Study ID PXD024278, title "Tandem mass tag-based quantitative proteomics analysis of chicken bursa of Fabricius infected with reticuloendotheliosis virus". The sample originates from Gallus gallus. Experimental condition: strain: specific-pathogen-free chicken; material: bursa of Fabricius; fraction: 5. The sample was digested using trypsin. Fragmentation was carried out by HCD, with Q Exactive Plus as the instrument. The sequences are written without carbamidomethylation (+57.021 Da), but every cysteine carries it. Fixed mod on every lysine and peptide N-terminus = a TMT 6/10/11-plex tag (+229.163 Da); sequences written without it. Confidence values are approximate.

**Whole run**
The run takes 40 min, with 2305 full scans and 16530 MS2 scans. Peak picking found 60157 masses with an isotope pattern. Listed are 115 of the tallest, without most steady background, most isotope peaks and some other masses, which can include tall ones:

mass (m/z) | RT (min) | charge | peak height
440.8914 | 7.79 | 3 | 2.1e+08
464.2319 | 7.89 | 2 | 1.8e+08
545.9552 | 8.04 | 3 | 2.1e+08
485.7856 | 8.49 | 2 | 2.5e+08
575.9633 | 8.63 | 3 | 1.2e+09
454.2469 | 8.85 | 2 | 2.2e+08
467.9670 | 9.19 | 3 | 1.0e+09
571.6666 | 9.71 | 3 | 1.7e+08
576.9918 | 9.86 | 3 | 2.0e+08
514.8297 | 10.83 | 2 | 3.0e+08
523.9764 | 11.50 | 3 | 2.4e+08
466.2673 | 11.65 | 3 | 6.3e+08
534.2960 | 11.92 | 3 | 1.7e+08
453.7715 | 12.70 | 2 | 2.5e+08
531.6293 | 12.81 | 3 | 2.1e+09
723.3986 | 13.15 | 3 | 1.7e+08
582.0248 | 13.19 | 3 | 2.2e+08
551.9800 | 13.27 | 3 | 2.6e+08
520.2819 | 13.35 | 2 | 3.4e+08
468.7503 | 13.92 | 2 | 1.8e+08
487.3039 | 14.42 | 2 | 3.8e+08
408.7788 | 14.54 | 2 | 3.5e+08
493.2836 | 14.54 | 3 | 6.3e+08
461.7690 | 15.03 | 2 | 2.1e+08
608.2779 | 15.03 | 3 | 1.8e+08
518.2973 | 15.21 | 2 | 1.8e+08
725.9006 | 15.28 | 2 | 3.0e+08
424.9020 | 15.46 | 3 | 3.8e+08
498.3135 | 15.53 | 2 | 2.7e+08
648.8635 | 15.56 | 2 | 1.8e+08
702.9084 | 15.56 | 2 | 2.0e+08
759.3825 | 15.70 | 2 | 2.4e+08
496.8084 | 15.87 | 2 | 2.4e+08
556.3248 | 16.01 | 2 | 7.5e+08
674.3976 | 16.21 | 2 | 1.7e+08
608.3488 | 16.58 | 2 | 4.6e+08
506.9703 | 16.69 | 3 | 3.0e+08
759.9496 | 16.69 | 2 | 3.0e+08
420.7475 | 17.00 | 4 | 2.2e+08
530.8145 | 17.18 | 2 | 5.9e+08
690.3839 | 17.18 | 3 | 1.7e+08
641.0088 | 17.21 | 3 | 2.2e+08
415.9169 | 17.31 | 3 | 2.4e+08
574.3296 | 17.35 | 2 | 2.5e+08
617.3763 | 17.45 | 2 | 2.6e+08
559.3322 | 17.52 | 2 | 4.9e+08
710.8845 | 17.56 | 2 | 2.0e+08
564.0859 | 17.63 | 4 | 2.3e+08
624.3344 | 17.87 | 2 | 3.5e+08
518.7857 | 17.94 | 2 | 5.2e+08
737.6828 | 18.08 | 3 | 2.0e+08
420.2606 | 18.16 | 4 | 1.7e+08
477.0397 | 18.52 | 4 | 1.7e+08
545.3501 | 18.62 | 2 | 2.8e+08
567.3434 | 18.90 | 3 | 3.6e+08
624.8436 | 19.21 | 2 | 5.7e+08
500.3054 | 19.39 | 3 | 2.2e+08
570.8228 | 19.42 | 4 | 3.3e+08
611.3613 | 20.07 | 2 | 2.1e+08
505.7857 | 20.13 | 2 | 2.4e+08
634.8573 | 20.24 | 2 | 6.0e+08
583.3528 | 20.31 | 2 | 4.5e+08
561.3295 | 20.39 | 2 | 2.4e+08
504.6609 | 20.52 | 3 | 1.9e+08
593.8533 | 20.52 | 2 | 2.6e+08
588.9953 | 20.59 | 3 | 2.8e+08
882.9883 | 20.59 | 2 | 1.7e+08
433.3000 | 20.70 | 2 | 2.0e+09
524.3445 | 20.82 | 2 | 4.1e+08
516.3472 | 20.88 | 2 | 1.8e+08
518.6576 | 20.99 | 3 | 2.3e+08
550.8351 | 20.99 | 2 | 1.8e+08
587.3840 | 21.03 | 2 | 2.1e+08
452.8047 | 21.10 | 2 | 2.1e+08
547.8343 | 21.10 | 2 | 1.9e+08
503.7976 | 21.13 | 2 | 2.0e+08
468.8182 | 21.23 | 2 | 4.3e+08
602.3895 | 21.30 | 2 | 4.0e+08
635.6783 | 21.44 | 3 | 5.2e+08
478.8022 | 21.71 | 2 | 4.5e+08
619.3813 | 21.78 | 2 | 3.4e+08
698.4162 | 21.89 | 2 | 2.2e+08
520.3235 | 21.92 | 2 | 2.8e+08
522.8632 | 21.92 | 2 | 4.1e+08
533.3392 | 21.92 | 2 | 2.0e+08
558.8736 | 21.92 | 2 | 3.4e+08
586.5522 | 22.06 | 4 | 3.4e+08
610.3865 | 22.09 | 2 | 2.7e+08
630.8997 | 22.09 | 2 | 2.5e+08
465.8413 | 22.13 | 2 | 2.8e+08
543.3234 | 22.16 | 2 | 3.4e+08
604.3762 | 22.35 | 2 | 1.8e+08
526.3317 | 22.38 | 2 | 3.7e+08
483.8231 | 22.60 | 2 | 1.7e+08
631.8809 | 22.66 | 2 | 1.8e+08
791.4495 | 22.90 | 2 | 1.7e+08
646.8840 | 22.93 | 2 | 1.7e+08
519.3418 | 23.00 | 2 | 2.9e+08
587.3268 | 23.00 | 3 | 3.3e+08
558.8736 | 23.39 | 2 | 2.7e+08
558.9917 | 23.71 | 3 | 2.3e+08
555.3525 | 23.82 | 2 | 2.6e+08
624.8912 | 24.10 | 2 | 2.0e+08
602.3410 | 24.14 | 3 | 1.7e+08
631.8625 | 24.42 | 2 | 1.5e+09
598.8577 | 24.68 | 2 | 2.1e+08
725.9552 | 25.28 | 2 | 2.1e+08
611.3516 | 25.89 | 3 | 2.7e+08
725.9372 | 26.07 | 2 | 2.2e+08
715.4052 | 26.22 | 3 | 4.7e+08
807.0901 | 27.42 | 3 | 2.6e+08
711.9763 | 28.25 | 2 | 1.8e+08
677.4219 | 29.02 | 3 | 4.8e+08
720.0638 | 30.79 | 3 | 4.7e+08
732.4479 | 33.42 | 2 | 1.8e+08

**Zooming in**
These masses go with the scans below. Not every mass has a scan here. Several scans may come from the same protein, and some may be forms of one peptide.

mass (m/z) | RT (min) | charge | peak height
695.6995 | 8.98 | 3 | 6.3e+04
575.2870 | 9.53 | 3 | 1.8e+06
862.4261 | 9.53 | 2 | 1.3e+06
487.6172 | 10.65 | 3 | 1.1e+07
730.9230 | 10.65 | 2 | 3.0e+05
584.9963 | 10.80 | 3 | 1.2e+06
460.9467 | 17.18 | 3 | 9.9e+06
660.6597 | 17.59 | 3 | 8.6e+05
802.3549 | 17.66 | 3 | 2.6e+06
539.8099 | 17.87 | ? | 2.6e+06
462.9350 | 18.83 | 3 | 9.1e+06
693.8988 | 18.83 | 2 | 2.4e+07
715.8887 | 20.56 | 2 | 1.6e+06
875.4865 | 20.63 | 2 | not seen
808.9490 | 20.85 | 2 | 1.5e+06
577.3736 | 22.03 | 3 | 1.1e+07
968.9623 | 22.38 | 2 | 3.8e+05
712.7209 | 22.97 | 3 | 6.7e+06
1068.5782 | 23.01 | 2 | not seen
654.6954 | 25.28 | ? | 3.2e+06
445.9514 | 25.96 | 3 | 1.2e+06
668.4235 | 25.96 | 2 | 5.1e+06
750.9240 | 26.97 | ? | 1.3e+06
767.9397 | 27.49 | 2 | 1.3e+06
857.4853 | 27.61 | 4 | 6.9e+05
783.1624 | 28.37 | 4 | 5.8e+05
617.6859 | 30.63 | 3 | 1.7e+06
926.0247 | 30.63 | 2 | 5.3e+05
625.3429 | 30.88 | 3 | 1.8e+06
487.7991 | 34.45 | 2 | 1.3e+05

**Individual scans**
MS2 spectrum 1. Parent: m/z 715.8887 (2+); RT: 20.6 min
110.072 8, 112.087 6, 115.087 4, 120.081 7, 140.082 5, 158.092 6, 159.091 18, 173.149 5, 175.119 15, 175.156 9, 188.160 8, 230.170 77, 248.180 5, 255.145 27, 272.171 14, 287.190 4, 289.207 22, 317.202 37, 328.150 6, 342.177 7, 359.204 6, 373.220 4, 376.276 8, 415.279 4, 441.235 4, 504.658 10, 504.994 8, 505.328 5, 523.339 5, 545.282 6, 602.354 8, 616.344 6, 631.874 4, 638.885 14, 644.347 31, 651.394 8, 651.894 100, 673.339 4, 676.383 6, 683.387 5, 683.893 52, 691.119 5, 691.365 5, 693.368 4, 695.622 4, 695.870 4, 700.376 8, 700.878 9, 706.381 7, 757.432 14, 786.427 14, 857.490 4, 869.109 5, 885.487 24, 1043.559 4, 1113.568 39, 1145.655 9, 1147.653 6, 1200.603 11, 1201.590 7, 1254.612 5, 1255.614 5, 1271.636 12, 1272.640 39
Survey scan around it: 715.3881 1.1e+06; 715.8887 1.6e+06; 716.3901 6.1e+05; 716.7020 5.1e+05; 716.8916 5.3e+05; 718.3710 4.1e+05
What it could be:
* SPTELQWSPR selected as M+1 | 0.99
From: Laminin subunit gamma 2 (LAMC2, A0A8V0Y9M6)
Marked peaks: 230.170 -> intact tag, 1113.568 -> y9, 317.202 -> b1, 644.347 -> b4, 255.145 -> y2-NH3, 885.487 -> b6, 289.207 -> a1, 159.091 -> Imm-W, 175.119 -> y1, 757.432 -> b5, 272.171 -> y2, 786.427 -> y6, 706.381 -> prec-H2O++, 342.177 -> y3-NH3, 328.150 -> int(PTE), 545.282 -> y4, 158.092 -> y1-NH3, 359.204 -> y3, 112.087 -> Imm-R-NH3, 673.339 -> y5, 857.490 -> a6, 441.235 -> int(PTEL)

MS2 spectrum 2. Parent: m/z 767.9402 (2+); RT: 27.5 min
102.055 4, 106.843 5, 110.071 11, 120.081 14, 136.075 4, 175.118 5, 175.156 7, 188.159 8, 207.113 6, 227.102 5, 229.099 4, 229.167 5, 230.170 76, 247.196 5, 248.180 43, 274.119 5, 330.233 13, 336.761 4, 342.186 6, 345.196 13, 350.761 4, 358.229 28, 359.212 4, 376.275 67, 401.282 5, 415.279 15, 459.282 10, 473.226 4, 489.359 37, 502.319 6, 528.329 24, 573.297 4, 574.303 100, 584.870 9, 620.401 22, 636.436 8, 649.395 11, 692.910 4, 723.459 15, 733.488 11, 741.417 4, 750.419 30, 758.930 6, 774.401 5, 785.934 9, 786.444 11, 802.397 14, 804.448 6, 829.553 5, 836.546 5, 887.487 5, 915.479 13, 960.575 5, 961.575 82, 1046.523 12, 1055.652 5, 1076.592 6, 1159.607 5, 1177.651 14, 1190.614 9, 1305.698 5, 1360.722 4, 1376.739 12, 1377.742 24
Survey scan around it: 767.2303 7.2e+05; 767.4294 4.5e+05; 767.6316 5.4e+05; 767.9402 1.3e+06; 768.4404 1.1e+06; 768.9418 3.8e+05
What it could be:
* QTDPMIMLK | 0.99
From: WD40 repeat-containing protein SMU1 (SMU1, Q5ZME8)
Marked peaks: 574.303 -> b3, 961.575 -> y6, 230.170 -> intact tag, 376.275 -> y1, 489.359 -> y2, 358.229 -> b1, 620.401 -> y3, 802.397 -> b5, 1177.651 -> y8, 330.233 -> a1, 915.479 -> b6, 1046.523 -> b7, 733.488 -> y4, 758.930 -> prec-H2O++, 342.186 -> int(PMI), 774.401 -> a5, 1159.607 -> b8, 887.487 -> a6, 473.226 -> int(PMIM), 229.099 -> int(PM)

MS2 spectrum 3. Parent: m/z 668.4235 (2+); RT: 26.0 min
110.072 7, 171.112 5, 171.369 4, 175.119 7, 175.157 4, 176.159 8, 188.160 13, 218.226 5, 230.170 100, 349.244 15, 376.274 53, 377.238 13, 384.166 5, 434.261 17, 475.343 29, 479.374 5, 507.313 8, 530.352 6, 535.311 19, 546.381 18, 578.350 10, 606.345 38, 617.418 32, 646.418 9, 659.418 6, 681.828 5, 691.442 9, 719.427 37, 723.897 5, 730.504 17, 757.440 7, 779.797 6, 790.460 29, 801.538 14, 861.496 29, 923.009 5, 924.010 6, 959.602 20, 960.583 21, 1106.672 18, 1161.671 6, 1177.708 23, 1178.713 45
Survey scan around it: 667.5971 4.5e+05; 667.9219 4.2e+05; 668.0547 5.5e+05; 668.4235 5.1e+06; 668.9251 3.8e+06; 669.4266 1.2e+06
What it could be:
* FGTAIAAVK | 0.99
From: Alpha1 integrin (O42094)
Marked peaks: 230.170 -> intact tag, 376.274 -> y1, 606.345 -> b4, 719.427 -> b5, 617.418 -> y4, 790.460 -> b6, 861.496 -> b7, 475.343 -> y2, 960.583 -> b8, 959.602 -> y8, 535.311 -> b3, 546.381 -> y3, 730.504 -> y5, 434.261 -> b2, 349.244 -> a1, 801.538 -> y6, 377.238 -> b1, 578.350 -> a4, 507.313 -> a3, 659.418 -> prec-H2O++, 171.112 -> int(AV)

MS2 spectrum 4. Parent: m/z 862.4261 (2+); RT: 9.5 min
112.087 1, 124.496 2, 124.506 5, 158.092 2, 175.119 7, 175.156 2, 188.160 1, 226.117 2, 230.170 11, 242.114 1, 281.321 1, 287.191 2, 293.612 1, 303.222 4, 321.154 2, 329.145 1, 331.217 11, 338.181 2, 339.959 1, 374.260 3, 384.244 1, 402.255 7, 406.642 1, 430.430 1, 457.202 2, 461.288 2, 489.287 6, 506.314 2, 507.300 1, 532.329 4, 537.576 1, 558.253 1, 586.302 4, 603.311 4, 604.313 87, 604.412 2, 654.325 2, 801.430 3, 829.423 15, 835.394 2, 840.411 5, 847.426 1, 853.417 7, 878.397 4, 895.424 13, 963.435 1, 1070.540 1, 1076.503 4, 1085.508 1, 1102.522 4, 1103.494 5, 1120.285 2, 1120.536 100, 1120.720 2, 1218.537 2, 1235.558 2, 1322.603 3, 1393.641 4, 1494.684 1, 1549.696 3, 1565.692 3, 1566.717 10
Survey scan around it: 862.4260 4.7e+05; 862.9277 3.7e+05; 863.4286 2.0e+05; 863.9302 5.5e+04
What it could be:
* TASDPQPGSSQTYR | 0.99
From: Transmembrane protein 59 (RCJMB04_5n16, Q5ZLJ8)
Marked peaks: 1120.536 -> y10, 604.313 -> b4, 829.423 -> b6, 895.424 -> y8, 230.170 -> intact tag, 331.217 -> b1, 175.119 -> y1, 402.255 -> b2, 853.417 -> prec-H2O++, 489.287 -> b3, 1393.641 -> y13, 1102.522 -> y10-H2O, 878.397 -> y8-NH3, 303.222 -> a1, 586.302 -> b4-H2O, 801.430 -> a6, 374.260 -> a2, 1322.603 -> y12, 1235.558 -> y11, 457.202 -> int(PGSSQ), 654.325 -> y5, 226.117 -> int(PQ), 158.092 -> y1-NH3, 1218.537 -> y11-NH3, 338.181 -> y2, 321.154 -> y2-NH3, 461.288 -> a3, 242.114 -> int(PGS), 1070.540 -> b9, 329.145 -> int(PGSS), 384.244 -> b2-H2O, 558.253 -> int(PGSSQT), 112.087 -> Imm-R-NH3

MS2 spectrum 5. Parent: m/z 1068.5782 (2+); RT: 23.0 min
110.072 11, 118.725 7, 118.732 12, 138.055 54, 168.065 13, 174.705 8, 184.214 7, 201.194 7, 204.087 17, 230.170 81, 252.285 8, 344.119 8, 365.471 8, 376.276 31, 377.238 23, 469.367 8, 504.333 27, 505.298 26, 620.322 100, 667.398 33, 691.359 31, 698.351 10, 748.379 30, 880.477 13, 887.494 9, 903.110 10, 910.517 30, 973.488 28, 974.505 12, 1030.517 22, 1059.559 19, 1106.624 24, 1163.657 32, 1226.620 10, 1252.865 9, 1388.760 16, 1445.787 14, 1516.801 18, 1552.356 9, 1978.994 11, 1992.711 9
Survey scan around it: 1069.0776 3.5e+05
What it could be:
* FQDAGPQGPVGSVYQK | 0.99
From: Drebrin like (DBNL, A0A8V0Z2V6)
Marked peaks: 620.322 -> b3, 230.170 -> intact tag, 667.398 -> y3, 1163.657 -> y9, 376.276 -> y1, 691.359 -> b4, 748.379 -> b5, 910.517 -> y6, 973.488 -> b7, 504.333 -> y2, 505.298 -> b2, 1106.624 -> y8, 377.238 -> b1, 1030.517 -> b8, 1059.559 -> prec-H2O++, 1388.760 -> y11, 1445.787 -> y12, 880.477 -> y15++, 1226.620 -> b10

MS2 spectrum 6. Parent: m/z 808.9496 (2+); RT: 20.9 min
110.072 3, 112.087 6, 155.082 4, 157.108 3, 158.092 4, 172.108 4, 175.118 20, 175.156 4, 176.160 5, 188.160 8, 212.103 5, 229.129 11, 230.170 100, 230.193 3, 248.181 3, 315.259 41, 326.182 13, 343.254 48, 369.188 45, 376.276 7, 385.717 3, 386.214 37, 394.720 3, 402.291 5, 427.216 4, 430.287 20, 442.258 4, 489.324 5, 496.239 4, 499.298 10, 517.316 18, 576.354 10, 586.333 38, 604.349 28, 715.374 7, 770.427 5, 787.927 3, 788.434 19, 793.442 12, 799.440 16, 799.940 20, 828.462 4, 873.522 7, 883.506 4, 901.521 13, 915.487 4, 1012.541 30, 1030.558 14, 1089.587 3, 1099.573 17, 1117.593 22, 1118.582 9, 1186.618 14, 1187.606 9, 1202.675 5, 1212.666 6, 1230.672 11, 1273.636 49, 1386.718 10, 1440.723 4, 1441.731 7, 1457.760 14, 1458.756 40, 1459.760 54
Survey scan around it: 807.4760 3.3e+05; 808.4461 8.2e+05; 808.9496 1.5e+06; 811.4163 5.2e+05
What it could be:
* ISSSPSIESLPGGR selected as M+1 | 0.99
From: TBC1 domain family member 5 (TBC1D5, A0A8V0X5W4)
Marked peaks: 230.170 -> intact tag, 1273.636 -> y13, 343.254 -> b1, 369.188 -> y4-NH3, 315.259 -> a1, 586.333 -> y6, 386.214 -> y4, 1012.541 -> y10, 604.349 -> b4, 1117.593 -> b9, 430.287 -> b2, 799.940 -> prec-NH3++, 175.118 -> y1, 788.434 -> b6, 517.316 -> b3, 1099.573 -> y11, 799.440 -> prec-H2O++, 1030.558 -> b8, 901.521 -> b7, 1230.672 -> b10, 576.354 -> a4, 499.298 -> y5, 873.522 -> a7, 715.374 -> y7, 112.087 -> Imm-R-NH3, 1212.666 -> b10-H2O, 212.103 -> int(PGG), 1202.675 -> a10, 489.324 -> a3, 402.291 -> a2, 770.427 -> b6-H2O, 158.092 -> y1-NH3, 883.506 -> b7-H2O, 828.462 -> y8, 427.216 -> int(PSIE), 155.082 -> int(PG), 915.487 -> y9, 157.108 -> y1-H2O

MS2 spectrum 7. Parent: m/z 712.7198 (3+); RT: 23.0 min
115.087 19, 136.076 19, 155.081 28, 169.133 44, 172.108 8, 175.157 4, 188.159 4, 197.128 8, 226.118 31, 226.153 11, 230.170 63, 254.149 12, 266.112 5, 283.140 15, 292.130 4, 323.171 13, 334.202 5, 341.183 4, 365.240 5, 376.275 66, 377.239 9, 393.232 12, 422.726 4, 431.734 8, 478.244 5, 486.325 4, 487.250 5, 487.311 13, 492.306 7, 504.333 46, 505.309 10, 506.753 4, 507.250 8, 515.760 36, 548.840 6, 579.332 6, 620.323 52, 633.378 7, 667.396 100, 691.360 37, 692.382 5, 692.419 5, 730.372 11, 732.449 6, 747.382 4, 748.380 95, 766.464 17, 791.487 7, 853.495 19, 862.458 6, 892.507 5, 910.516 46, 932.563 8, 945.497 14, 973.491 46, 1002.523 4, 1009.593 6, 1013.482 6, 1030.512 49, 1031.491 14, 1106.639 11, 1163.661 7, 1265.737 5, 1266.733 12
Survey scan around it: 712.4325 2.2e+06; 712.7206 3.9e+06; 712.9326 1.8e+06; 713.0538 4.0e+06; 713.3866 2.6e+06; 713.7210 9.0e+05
Same neutral mass as scan 5, at another charge and at about the same time. Recurring here: scan 5's b7, b8, y1, y2, y3, y6, y8 and y9.
What it could be:
* FQDAGPQGPVGSVYQK | 0.99
From: Drebrin like (DBNL, A0A8V0Z2V6)
Marked peaks: 667.396 -> y3, 748.380 -> b5, 376.275 -> y1, 230.170 -> intact tag, 620.323 -> b3, 1030.512 -> b8, 973.491 -> b7, 504.333 -> y2, 910.516 -> y6, 169.133 -> int(PV-CO), 691.360 -> b4, 226.118 -> int(PQ), 155.081 -> int(GP), 136.076 -> Imm-Y, 853.495 -> y5, 766.464 -> y4, 283.140 -> int(GPQ), 945.497 -> a7, 487.311 -> y2-NH3, 254.149 -> int(GPV), 730.372 -> b5-H2O, 1106.639 -> y8, 377.239 -> b1, 197.128 -> int(PV), 1163.661 -> y9, 1009.593 -> y7, 1013.482 -> b8-NH3, 892.507 -> y6-H2O, 334.202 -> y3++, 341.183 -> int(PVGS), 486.325 -> y2-H2O, 292.130 -> int(YQ), 1002.523 -> a8

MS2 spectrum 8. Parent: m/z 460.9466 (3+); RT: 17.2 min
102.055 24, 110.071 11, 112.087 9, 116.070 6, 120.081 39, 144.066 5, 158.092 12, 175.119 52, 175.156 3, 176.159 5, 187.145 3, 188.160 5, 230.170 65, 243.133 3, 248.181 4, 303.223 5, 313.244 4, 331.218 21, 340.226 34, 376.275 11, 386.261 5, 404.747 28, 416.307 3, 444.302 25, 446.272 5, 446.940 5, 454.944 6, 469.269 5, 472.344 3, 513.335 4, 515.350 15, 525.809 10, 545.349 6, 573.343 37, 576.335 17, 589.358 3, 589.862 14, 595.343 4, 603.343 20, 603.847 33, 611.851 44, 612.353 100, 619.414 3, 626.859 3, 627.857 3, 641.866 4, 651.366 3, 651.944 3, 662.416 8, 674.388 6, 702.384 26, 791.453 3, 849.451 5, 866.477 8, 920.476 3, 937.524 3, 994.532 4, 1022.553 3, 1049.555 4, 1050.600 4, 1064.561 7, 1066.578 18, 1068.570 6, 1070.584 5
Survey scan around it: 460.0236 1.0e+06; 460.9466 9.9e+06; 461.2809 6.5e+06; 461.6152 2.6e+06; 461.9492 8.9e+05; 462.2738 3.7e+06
What it could be:
* TLEEFKR | 0.99
From: Poly [ADP-ribose] polymerase (A0A8V0ZUP5)
Marked peaks: 230.170 -> intact tag, 175.119 -> y1, 120.081 -> Imm-F, 573.343 -> b3, 340.226 -> y3++, 404.747 -> y4++, 702.384 -> b4, 444.302 -> b2, 102.055 -> Imm-E, 331.218 -> b1, 515.350 -> y2-NH3, 158.092 -> y1-NH3, 525.809 -> y6++, 112.087 -> Imm-R-NH3, 662.416 -> y3-NH3, 454.944 -> prec-H2O+++, 545.349 -> a3, 674.388 -> a4, 849.451 -> b5, 303.223 -> a1, 469.269 -> y5++, 595.343 -> b6-NH3++, 791.453 -> y4-NH3, 416.307 -> a2, 243.133 -> int(LE), 937.524 -> y5

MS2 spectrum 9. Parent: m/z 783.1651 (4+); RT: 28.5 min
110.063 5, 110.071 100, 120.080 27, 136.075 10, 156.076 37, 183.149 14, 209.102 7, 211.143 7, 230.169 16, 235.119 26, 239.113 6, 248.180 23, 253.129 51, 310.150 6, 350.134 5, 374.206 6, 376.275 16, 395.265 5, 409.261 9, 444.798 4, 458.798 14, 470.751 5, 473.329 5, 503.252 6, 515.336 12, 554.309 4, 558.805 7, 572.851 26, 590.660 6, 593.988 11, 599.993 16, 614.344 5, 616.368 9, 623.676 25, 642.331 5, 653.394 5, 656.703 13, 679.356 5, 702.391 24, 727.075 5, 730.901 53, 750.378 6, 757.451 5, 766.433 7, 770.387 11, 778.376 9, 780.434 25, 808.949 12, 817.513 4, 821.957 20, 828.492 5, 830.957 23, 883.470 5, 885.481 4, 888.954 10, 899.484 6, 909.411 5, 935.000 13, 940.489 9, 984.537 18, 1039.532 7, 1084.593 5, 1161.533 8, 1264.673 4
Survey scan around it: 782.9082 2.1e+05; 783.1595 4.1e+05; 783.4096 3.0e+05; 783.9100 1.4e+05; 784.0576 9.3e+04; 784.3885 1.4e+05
What it could be:
* APEDQIGISGGVASFVCQATGEPKPR | 0.60
* something else | 0.40
From: Receptor-type tyrosine-protein phosphatase F (PTPRF, A0A8V0ZP13), if the peptide is right
Marked peaks: 120.080 -> Imm-F, 230.169 -> intact tag, 770.387 -> b5, 888.954 -> y14++, 940.489 -> b7, 642.331 -> b4, 883.470 -> b6

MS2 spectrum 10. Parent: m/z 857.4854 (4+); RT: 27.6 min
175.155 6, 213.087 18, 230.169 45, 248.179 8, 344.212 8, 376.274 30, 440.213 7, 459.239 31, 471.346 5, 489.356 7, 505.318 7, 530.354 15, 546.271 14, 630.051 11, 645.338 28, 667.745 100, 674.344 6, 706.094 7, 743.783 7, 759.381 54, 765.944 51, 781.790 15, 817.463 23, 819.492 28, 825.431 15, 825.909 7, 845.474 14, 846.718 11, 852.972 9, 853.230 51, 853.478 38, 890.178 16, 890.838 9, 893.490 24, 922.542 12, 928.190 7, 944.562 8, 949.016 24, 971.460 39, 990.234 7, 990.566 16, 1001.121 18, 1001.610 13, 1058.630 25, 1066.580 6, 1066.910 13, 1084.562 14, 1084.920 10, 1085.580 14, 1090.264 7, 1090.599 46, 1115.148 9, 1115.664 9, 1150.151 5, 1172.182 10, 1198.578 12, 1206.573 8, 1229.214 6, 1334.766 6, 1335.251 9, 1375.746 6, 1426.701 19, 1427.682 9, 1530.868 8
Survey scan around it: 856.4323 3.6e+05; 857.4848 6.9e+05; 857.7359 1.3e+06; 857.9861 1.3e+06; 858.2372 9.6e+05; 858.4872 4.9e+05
What it could be:
* NDSVNPDINIDLKPTAVLRPYQEK | 0.99
From: General transcription and DNA repair factor IIH helicase/translocase subunit XPB (ERCC3, Q5ZKK7)
Marked peaks: 667.745 -> y13+++, 759.381 -> b5, 853.230 -> prec-NH3++++, 765.944 -> y11++, 230.169 -> intact tag, 971.460 -> b7, 853.478 -> prec-NH3++++ 13C, 459.239 -> b2, 376.274 -> y1, 645.338 -> b4, 819.492 -> y17+++, 1058.630 -> y14++, 893.490 -> y5, 949.016 -> b13++, 1426.701 -> b11, 213.087 -> int(PD), 1001.121 -> y13++, 890.178 -> y19+++, 990.566 -> y22+++ 13C, 781.790 -> y16+++, 546.271 -> b3, 845.474 -> b19+++, 1198.578 -> b9, 630.051 -> y12+++, 1172.182 -> y16++, 852.972 -> prec-H2O++++, 344.212 -> b1, 1530.868 -> y11, 944.562 -> y12++, 928.190 -> y20+++, 990.234 -> y22+++, 440.213 -> int(NPDI), 505.318 -> y2, 706.094 -> y14+++, 743.783 -> y15+++, 1334.766 -> y19++, 471.346 -> int(LK)

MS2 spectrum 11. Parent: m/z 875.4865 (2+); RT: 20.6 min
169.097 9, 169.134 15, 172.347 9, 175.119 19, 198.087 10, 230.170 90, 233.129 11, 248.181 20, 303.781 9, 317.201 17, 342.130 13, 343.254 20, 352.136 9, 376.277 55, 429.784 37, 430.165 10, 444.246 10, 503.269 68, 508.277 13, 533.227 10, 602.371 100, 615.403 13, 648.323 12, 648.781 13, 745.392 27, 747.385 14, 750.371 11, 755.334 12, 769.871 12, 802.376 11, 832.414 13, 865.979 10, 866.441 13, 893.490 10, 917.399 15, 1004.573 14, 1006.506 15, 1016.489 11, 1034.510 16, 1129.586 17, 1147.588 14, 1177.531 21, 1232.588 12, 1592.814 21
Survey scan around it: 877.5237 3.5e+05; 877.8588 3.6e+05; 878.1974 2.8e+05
What it could be:
* SADLESTTLPEK selected as M+1 | 0.99
From: Poly [ADP-ribose] polymerase (A0A8V0ZUP5)
Marked peaks: 602.371 -> y3, 230.170 -> intact tag, 503.269 -> b3, 376.277 -> y1, 745.392 -> b5, 317.201 -> b1, 1129.586 -> b9-H2O, 1034.510 -> b8, 1147.588 -> b9, 1004.573 -> y7, 832.414 -> b6, 865.979 -> prec-H2O++

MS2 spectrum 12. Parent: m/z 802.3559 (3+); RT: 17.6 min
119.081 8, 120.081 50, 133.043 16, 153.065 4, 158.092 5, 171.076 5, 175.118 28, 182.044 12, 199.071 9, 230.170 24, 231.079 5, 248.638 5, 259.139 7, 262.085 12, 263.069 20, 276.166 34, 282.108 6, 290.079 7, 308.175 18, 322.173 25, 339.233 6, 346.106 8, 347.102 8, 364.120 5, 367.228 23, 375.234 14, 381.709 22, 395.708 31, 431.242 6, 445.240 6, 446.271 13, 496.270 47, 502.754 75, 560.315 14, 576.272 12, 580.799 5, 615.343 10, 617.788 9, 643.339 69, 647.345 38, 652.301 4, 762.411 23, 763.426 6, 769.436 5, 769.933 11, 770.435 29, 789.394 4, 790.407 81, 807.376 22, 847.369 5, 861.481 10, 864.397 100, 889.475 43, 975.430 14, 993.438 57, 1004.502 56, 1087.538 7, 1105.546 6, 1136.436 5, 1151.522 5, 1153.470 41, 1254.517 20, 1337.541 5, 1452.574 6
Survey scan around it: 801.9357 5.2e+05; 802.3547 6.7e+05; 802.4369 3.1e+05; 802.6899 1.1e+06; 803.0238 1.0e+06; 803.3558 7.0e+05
What it could be:
* HEFFVDM[+15.9949]TCEGCSNAVTR | 0.99
From: Copper transport protein ATOX1 (A0A8V0YNQ4)
Marked peaks: 864.397 -> y8, 790.407 -> b4, 502.754 -> b6++, 643.339 -> b3, 993.438 -> y9, 1004.502 -> b6, 120.081 -> Imm-F, 496.270 -> b2, 889.475 -> b5, 1153.470 -> y10, 647.345 -> y6, 276.166 -> y2, 395.708 -> b4++, 175.118 -> y1, 322.173 -> b3++, 230.170 -> intact tag, 762.411 -> a4, 367.228 -> b1, 807.376 -> y7, 263.069 -> int(DM[+15.9949]), 1254.517 -> y11, 133.043 -> Imm-C(cam), 375.234 -> y3, 975.430 -> y9-H2O, 560.315 -> y5, 446.271 -> y4, 576.272 -> b7++, 262.085 -> int(TC), 615.343 -> a3, 861.481 -> a5, 617.788 -> b8-H2O++, 347.102 -> int(CEG), 290.079 -> int(CE), 1087.538 -> b7-CH4SO, 259.139 -> y2-NH3, 339.233 -> a1, 445.240 -> b5++, 1452.574 -> y13-CH4SO, 248.638 -> b2++, 1136.436 -> y10-NH3, 847.369 -> y8-NH3, 158.092 -> y1-NH3

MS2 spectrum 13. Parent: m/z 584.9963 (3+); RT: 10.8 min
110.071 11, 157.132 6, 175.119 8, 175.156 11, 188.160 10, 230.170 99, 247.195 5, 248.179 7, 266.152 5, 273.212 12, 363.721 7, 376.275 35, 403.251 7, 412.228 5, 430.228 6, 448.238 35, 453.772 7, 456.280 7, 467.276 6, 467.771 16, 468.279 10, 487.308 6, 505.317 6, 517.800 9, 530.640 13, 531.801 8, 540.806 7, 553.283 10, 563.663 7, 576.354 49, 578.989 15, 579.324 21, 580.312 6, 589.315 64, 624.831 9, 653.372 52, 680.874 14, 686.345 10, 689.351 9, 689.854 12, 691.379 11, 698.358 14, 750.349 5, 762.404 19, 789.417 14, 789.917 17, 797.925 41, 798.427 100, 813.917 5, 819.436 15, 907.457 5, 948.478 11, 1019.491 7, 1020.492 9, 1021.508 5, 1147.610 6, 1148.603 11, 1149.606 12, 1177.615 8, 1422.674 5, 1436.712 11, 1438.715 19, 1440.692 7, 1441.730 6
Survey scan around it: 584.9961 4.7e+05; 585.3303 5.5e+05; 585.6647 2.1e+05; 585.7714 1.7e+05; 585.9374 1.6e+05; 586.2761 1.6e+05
What it could be:
* W[+31.9898]KEQDAEK | 0.90
From: Poly [ADP-ribose] polymerase (A0A8V0ZUP5)
Marked peaks: 230.170 -> intact tag, 589.315 -> b5++, 653.372 -> y7++, 576.354 -> y3, 376.275 -> y1, 448.238 -> b1, 579.324 -> prec-NH3+++, 467.771 -> b3++, 578.989 -> prec-H2O+++, 819.436 -> y5, 689.854 -> b7++ 13C, 948.478 -> y6, 691.379 -> y4, 689.351 -> b7++, 624.831 -> b6++, 531.801 -> b4++, 1177.615 -> b5, 403.251 -> b2++, 580.312 -> b5-H2O++, 505.317 -> y2, 487.308 -> y2-H2O

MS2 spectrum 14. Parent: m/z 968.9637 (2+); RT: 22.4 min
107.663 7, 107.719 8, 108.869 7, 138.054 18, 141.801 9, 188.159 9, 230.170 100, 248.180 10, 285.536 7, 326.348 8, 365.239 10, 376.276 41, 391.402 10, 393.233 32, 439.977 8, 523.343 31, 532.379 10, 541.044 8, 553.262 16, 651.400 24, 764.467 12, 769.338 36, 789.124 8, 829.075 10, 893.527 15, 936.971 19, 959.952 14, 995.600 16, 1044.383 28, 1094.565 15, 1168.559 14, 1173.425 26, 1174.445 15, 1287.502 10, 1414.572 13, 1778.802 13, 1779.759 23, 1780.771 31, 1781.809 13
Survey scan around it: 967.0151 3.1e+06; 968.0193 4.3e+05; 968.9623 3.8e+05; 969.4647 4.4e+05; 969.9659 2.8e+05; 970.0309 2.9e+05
What it could be:
* YCTDCDEIQFK | 0.99
From: Protein inhibitor of activated STAT 1 (PIAS1, A0A8V0YZY2)
Marked peaks: 230.170 -> intact tag, 376.276 -> y1, 769.338 -> b4, 393.233 -> b1, 523.343 -> y2, 1044.383 -> b6, 1173.425 -> b7, 651.400 -> y3, 553.262 -> b2, 893.527 -> y5, 959.952 -> prec-H2O++, 1414.572 -> b9, 365.239 -> a1

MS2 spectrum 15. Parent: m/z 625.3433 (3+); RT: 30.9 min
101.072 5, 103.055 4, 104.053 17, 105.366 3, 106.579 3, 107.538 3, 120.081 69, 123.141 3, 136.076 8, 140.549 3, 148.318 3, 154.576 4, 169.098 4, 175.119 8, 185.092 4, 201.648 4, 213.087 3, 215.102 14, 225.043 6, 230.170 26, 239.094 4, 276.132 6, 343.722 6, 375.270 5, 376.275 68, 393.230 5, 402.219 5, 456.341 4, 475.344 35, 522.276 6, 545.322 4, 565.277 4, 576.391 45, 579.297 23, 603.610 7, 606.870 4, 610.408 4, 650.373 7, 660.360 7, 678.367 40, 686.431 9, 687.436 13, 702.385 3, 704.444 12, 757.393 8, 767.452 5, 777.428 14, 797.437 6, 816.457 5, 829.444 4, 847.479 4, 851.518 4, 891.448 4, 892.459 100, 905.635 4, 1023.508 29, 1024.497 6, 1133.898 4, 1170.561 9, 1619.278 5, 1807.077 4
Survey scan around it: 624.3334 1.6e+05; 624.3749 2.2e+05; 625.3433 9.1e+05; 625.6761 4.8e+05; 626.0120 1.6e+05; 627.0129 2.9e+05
What it could be:
* YEGVVDMFQTVK | 0.99
From: Receptor-type tyrosine-protein phosphatase F (PTPRF, A0A8V0ZP13)
Marked peaks: 892.459 -> b6, 120.081 -> Imm-F, 376.275 -> y1, 576.391 -> y3, 678.367 -> b4, 475.344 -> y2, 1023.508 -> b7, 230.170 -> intact tag, 579.297 -> b3, 104.053 -> Imm-M, 215.102 -> int(VD), 777.428 -> b5, 704.444 -> y4, 1170.561 -> b8, 136.076 -> Imm-Y, 650.373 -> a4, 660.360 -> b4-H2O, 343.722 -> y4-H2O++, 276.132 -> int(FQ), 522.276 -> b2, 101.072 -> Imm-Q, 393.230 -> b1, 851.518 -> y5

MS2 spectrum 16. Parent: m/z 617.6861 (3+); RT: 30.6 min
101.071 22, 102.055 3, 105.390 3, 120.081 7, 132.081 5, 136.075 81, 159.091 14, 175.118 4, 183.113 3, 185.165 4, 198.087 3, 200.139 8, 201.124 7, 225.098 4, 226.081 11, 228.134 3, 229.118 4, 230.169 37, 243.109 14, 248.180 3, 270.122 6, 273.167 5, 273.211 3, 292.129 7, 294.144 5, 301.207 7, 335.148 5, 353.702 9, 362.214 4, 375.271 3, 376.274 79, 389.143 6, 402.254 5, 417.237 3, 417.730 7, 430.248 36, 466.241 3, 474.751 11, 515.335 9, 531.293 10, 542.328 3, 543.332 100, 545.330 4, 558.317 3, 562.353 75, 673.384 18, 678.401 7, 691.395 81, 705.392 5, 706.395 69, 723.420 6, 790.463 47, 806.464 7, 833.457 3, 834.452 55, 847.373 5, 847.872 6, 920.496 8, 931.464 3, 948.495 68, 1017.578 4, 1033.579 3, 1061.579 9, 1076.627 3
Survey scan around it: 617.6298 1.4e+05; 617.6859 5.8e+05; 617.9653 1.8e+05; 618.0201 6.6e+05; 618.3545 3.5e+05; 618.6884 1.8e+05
What it could be:
* AELYQNLVEWK | 0.99
From: Poly [ADP-ribose] polymerase (A0A8V0ZUP5)
Marked peaks: 543.332 -> b3, 691.395 -> y3, 136.075 -> Imm-Y, 376.274 -> y1, 562.353 -> y2, 706.395 -> b4, 948.495 -> b6, 834.452 -> b5, 790.463 -> y4, 230.169 -> intact tag, 430.248 -> b2, 101.071 -> Imm-Q, 673.384 -> y3-H2O, 243.109 -> int(QN), 159.091 -> Imm-W, 1061.579 -> b7, 515.335 -> a3, 920.496 -> a6, 200.139 -> int(NL-CO), 201.124 -> int(VE-CO), 678.401 -> a4, 301.207 -> b1, 292.129 -> int(YQ), 273.167 -> y2-NH3++, 402.254 -> a2, 545.330 -> y2-NH3, 229.118 -> int(VE), 931.464 -> b6-NH3, 228.134 -> int(NL), 1033.579 -> a7, 102.055 -> Imm-E, 273.211 -> a1

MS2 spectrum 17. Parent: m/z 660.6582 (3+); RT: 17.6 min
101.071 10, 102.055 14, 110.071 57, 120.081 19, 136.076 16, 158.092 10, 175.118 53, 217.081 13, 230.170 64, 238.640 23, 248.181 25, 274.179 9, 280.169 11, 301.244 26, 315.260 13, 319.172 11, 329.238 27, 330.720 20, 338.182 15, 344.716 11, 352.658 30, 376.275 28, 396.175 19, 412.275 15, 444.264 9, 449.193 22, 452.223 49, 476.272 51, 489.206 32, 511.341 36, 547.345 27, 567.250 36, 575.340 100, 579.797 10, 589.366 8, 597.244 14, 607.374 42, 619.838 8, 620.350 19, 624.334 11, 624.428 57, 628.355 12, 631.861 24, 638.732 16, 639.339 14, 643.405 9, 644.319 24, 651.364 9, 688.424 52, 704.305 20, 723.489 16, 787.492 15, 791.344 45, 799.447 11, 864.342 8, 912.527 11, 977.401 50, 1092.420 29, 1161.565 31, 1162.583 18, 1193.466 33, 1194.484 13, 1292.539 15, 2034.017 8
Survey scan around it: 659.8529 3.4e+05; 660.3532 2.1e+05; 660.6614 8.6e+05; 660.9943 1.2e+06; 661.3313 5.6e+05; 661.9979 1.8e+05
What it could be:
* VM[+15.9949]VIVTDGESHDNYR | 0.99
From: Alpha1 integrin (O42094)
Marked peaks: 575.340 -> b3, 230.170 -> intact tag, 110.071 -> Imm-H, 624.428 -> b4-CH4SO, 175.118 -> y1, 688.424 -> b4, 476.272 -> b2, 977.401 -> y8, 452.223 -> y3, 791.344 -> y6, 511.341 -> b3-CH4SO, 567.250 -> y4, 489.206 -> y8++, 352.658 -> y5++, 1092.420 -> y9, 329.238 -> b1, 547.345 -> a3, 301.244 -> a1, 704.305 -> y5, 396.175 -> y6++, 136.076 -> Imm-Y, 723.489 -> b5-CH4SO, 1292.539 -> y11, 338.182 -> y2, 787.492 -> b5, 412.275 -> b2-CH4SO, 102.055 -> Imm-E, 597.244 -> y10++, 217.081 -> int(TD), 158.092 -> y1-NH3

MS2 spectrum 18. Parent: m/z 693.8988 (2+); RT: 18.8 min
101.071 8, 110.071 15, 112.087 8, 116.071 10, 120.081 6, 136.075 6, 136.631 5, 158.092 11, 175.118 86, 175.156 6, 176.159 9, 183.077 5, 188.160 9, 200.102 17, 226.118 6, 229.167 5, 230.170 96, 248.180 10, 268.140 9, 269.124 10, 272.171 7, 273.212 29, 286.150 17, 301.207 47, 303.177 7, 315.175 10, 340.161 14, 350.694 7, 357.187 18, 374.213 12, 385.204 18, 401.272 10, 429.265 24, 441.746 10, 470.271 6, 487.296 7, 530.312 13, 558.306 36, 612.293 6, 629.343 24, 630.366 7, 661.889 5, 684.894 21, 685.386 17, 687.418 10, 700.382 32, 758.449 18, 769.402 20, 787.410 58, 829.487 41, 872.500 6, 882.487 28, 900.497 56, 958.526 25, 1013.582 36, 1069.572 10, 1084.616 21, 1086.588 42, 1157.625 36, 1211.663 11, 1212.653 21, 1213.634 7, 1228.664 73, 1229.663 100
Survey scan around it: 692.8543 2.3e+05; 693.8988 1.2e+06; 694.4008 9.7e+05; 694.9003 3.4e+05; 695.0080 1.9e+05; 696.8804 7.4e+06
What it could be:
* AQEAASLIAQR | 0.99
From: Drebrin like (DBNL, A0A8V0Z2V6)
Marked peaks: 230.170 -> intact tag, 175.118 -> y1, 787.410 -> b6, 900.497 -> b7, 301.207 -> b1, 1086.588 -> y10, 829.487 -> y8, 1013.582 -> b8, 558.306 -> b3, 700.382 -> b5, 273.212 -> a1, 882.487 -> b7-H2O, 958.526 -> y9, 429.265 -> b2, 629.343 -> b4, 684.894 -> prec-H2O++, 1084.616 -> b9, 769.402 -> b6-H2O, 758.449 -> y7, 357.187 -> y3-NH3, 685.386 -> prec-NH3++, 200.102 -> int(AQ), 286.150 -> y2-NH3, 530.312 -> a3, 374.213 -> y3, 158.092 -> y1-NH3, 687.418 -> y6, 401.272 -> a2, 112.087 -> Imm-R-NH3, 101.071 -> Imm-Q, 303.177 -> y2, 487.296 -> y4, 872.500 -> a7, 470.271 -> y4-NH3

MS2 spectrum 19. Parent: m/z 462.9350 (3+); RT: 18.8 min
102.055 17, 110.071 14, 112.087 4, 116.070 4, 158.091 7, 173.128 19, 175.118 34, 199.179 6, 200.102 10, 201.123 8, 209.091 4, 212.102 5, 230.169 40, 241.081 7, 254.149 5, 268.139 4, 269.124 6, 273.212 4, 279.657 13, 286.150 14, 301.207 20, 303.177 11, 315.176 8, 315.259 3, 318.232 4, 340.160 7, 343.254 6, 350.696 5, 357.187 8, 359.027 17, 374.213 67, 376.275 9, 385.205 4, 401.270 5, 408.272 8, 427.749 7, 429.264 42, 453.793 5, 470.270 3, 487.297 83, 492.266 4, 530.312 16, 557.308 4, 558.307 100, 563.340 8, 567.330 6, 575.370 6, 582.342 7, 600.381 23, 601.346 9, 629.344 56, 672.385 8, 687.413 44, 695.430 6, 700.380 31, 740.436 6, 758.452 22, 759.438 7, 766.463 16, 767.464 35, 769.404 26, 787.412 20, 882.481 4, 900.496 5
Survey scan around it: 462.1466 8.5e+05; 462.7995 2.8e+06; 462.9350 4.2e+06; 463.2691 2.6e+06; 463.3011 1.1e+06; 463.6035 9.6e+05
Same neutral mass as scan 18, in a different charge state and at about the same time. The peaks in common include scan 18's b6, b7, y1, y2, y3, y4, y6 and y7.
What it could be:
* AQEAASLIAQR | 0.99
From: Drebrin like (DBNL, A0A8V0Z2V6)
Marked peaks: 558.307 -> b3, 487.297 -> y4, 374.213 -> y3, 629.344 -> b4, 687.413 -> y6, 429.264 -> b2, 230.169 -> intact tag, 175.118 -> y1, 700.380 -> b5, 769.404 -> b6-H2O, 600.381 -> y5, 758.452 -> y7, 301.207 -> b1, 787.412 -> b6, 173.128 -> int(SL-CO), 102.055 -> Imm-E, 530.312 -> a3, 286.150 -> y2-NH3, 303.177 -> y2, 200.102 -> int(AQ), 601.346 -> a4, 357.187 -> y3-NH3, 201.123 -> int(SL), 672.385 -> a5, 158.091 -> y1-NH3, 740.436 -> y7-H2O, 900.496 -> b7, 401.270 -> a2, 273.212 -> a1, 882.481 -> b7-H2O, 112.087 -> Imm-R-NH3, 470.270 -> y4-NH3

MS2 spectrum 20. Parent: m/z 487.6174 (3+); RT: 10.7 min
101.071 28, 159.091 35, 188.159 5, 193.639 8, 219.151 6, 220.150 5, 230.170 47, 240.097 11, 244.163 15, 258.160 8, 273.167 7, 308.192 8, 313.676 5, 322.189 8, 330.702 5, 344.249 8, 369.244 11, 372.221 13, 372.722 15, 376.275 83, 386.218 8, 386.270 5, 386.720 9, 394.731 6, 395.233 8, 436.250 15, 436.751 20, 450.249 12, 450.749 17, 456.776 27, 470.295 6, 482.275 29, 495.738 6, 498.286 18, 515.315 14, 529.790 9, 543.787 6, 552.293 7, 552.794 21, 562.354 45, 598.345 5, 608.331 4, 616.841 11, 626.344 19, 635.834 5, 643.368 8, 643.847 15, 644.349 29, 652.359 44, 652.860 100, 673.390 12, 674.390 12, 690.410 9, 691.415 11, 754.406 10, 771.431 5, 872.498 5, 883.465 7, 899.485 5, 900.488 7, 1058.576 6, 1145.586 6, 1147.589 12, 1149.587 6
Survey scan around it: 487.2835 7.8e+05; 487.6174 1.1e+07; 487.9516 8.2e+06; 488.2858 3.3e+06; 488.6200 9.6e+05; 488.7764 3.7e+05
What it could be:
* REQQQWK | 0.99
From: Drebrin like (DBNL, A0A8V0Z2V6)
Marked peaks: 376.275 -> y1, 230.170 -> intact tag, 562.354 -> y2, 159.091 -> Imm-W, 101.071 -> Imm-Q, 626.344 -> b3-NH3, 498.286 -> b2-NH3, 515.315 -> b2, 450.249 -> b5++, 673.390 -> y3-NH3, 754.406 -> b4-NH3, 690.410 -> y3, 258.160 -> b2++, 193.639 -> b1++, 643.368 -> b3, 322.189 -> b3++, 386.218 -> b4++, 273.167 -> y2-NH3++, 313.676 -> b3-NH3++, 386.270 -> b1, 771.431 -> b4, 899.485 -> b5

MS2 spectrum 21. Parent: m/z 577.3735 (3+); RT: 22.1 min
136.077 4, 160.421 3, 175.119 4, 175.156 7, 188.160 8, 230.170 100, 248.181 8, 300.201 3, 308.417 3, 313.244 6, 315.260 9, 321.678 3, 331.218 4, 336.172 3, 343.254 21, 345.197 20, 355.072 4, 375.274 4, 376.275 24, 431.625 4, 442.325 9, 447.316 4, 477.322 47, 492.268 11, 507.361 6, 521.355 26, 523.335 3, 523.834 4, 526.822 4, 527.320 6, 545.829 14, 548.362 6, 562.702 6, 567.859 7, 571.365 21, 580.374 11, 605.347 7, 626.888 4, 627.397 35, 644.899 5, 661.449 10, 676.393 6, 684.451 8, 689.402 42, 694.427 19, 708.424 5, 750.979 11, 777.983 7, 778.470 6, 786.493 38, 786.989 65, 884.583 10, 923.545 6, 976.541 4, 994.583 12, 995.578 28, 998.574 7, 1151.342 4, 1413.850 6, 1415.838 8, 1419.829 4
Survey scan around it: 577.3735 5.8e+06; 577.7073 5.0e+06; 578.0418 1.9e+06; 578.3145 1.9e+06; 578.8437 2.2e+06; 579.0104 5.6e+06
What it could be:
* IVELKPDTK | 0.99
From: Poly [ADP-ribose] polymerase (A0A8V0ZUP5)
Marked peaks: 230.170 -> intact tag, 477.322 -> y2, 689.402 -> y4, 627.397 -> b7++, 521.355 -> b5++, 376.275 -> y1, 343.254 -> b1, 571.365 -> b3, 694.427 -> y8++, 580.374 -> y6++, 442.325 -> b2, 315.260 -> a1, 684.451 -> b4, 644.899 -> y7++, 523.834 -> y5++

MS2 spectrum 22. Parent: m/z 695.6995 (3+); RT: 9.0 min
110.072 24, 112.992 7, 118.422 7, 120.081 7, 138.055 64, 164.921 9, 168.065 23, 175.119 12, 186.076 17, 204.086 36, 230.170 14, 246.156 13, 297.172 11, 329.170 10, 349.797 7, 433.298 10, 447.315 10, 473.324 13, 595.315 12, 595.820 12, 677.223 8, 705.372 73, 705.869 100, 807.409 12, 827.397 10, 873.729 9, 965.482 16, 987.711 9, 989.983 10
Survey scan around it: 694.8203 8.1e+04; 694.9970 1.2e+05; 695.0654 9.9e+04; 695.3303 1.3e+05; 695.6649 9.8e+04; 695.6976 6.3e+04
What it could be: no confident match

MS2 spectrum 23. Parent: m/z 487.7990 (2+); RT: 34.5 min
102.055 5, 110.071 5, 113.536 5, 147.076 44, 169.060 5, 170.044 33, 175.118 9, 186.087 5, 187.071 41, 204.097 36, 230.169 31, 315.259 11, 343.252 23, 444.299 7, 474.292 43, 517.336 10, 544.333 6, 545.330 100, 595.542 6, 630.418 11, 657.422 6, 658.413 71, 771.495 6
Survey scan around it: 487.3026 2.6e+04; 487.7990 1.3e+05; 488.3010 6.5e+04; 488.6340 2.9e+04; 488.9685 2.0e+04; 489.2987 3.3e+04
What it could be:
* LMALLGQ | 0.99
From: WD40 repeat-containing protein SMU1 (SMU1, Q5ZME8)
Marked peaks: 545.330 -> b3, 658.413 -> b4, 147.076 -> y1, 474.292 -> b2, 187.071 -> y2-NH3, 204.097 -> y2, 230.169 -> intact tag, 343.252 -> b1, 630.418 -> a4, 315.259 -> a1, 517.336 -> a3, 771.495 -> b5, 186.087 -> y2-H2O

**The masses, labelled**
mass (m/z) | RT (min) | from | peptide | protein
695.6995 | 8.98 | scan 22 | unknown | -
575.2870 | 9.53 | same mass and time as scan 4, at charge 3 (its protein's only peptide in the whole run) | TASDPQPGSSQTYR | Transmembrane protein 59 (Q5ZLJ8) (rests on one peptide)
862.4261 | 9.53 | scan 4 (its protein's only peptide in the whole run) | TASDPQPGSSQTYR | Transmembrane protein 59 (Q5ZLJ8) (rests on one peptide)
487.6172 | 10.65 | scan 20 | REQQQWK | DBNL
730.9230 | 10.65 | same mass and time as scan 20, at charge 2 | REQQQWK | DBNL
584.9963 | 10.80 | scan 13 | W[+31.9898]KEQDAEK | Poly [ADP-ribose] polymerase (A0A8V0ZUP5)
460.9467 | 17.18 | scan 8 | TLEEFKR | Poly [ADP-ribose] polymerase (A0A8V0ZUP5)
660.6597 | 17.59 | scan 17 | VM[+15.9949]VIVTDGESHDNYR | Alpha1 integrin (O42094)
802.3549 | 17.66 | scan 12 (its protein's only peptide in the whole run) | HEFFVDM[+15.9949]TCEGCSNAVTR | Copper transport protein ATOX1 (A0A8V0YNQ4) (rests on one peptide)
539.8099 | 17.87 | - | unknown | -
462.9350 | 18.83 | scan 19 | AQEAASLIAQR | DBNL
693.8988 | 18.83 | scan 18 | AQEAASLIAQR | DBNL
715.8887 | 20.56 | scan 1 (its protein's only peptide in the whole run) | SPTELQWSPR selected as M+1 | LAMC2 (rests on one peptide)
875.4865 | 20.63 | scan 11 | SADLESTTLPEK selected as M+1 | Poly [ADP-ribose] polymerase (A0A8V0ZUP5)
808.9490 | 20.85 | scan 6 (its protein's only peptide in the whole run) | ISSSPSIESLPGGR selected as M+1 | TBC1D5 (rests on one peptide)
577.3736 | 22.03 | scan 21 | IVELKPDTK | Poly [ADP-ribose] polymerase (A0A8V0ZUP5)
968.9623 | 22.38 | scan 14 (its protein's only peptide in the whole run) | YCTDCDEIQFK | PIAS1 (rests on one peptide)
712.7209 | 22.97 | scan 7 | FQDAGPQGPVGSVYQK | DBNL
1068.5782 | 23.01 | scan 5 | FQDAGPQGPVGSVYQK | DBNL
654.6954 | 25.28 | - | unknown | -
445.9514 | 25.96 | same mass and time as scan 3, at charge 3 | FGTAIAAVK | Alpha1 integrin (O42094)
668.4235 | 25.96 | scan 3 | FGTAIAAVK | Alpha1 integrin (O42094)
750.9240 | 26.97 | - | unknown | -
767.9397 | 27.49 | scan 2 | QTDPMIMLK | SMU1
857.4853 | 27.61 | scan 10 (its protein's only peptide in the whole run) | NDSVNPDINIDLKPTAVLRPYQEK | ERCC3 (rests on one peptide)
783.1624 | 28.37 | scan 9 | APEDQIGISGGVASFVCQATGEPKPR (uncertain) | PTPRF, if the peptide is right
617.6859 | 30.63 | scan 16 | AELYQNLVEWK | Poly [ADP-ribose] polymerase (A0A8V0ZUP5)
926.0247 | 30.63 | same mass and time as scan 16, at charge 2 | AELYQNLVEWK | Poly [ADP-ribose] polymerase (A0A8V0ZUP5)
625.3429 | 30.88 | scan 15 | YEGVVDMFQTVK | PTPRF
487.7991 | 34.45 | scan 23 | LMALLGQ | SMU1

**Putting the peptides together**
- Scans 2 and 23: 2 peptides of WD40 repeat-containing protein SMU1 (SMU1, Q5ZME8). These scans cover residues 99-107 and 161-167 of its 513 residues.
- Scans 3 and 17: 2 peptides of Alpha1 integrin (O42094). These scans cover residues 265-279 and 559-567 of its 1171 residues.
- Scans 5, 7, 18, 19 and 20: 3 peptides of Drebrin like (DBNL, A0A8V0Z2V6). These scans cover residues 149-164, 244-250 and 275-285 of its 454 residues.
- Scans 8, 11, 13, 16 and 21: 5 peptides of Poly [ADP-ribose] polymerase (A0A8V0ZUP5). These scans cover residues 972-979, 1031-1037, 1612-1622, 1685-1696 and 1707-1715 of its 1891 residues.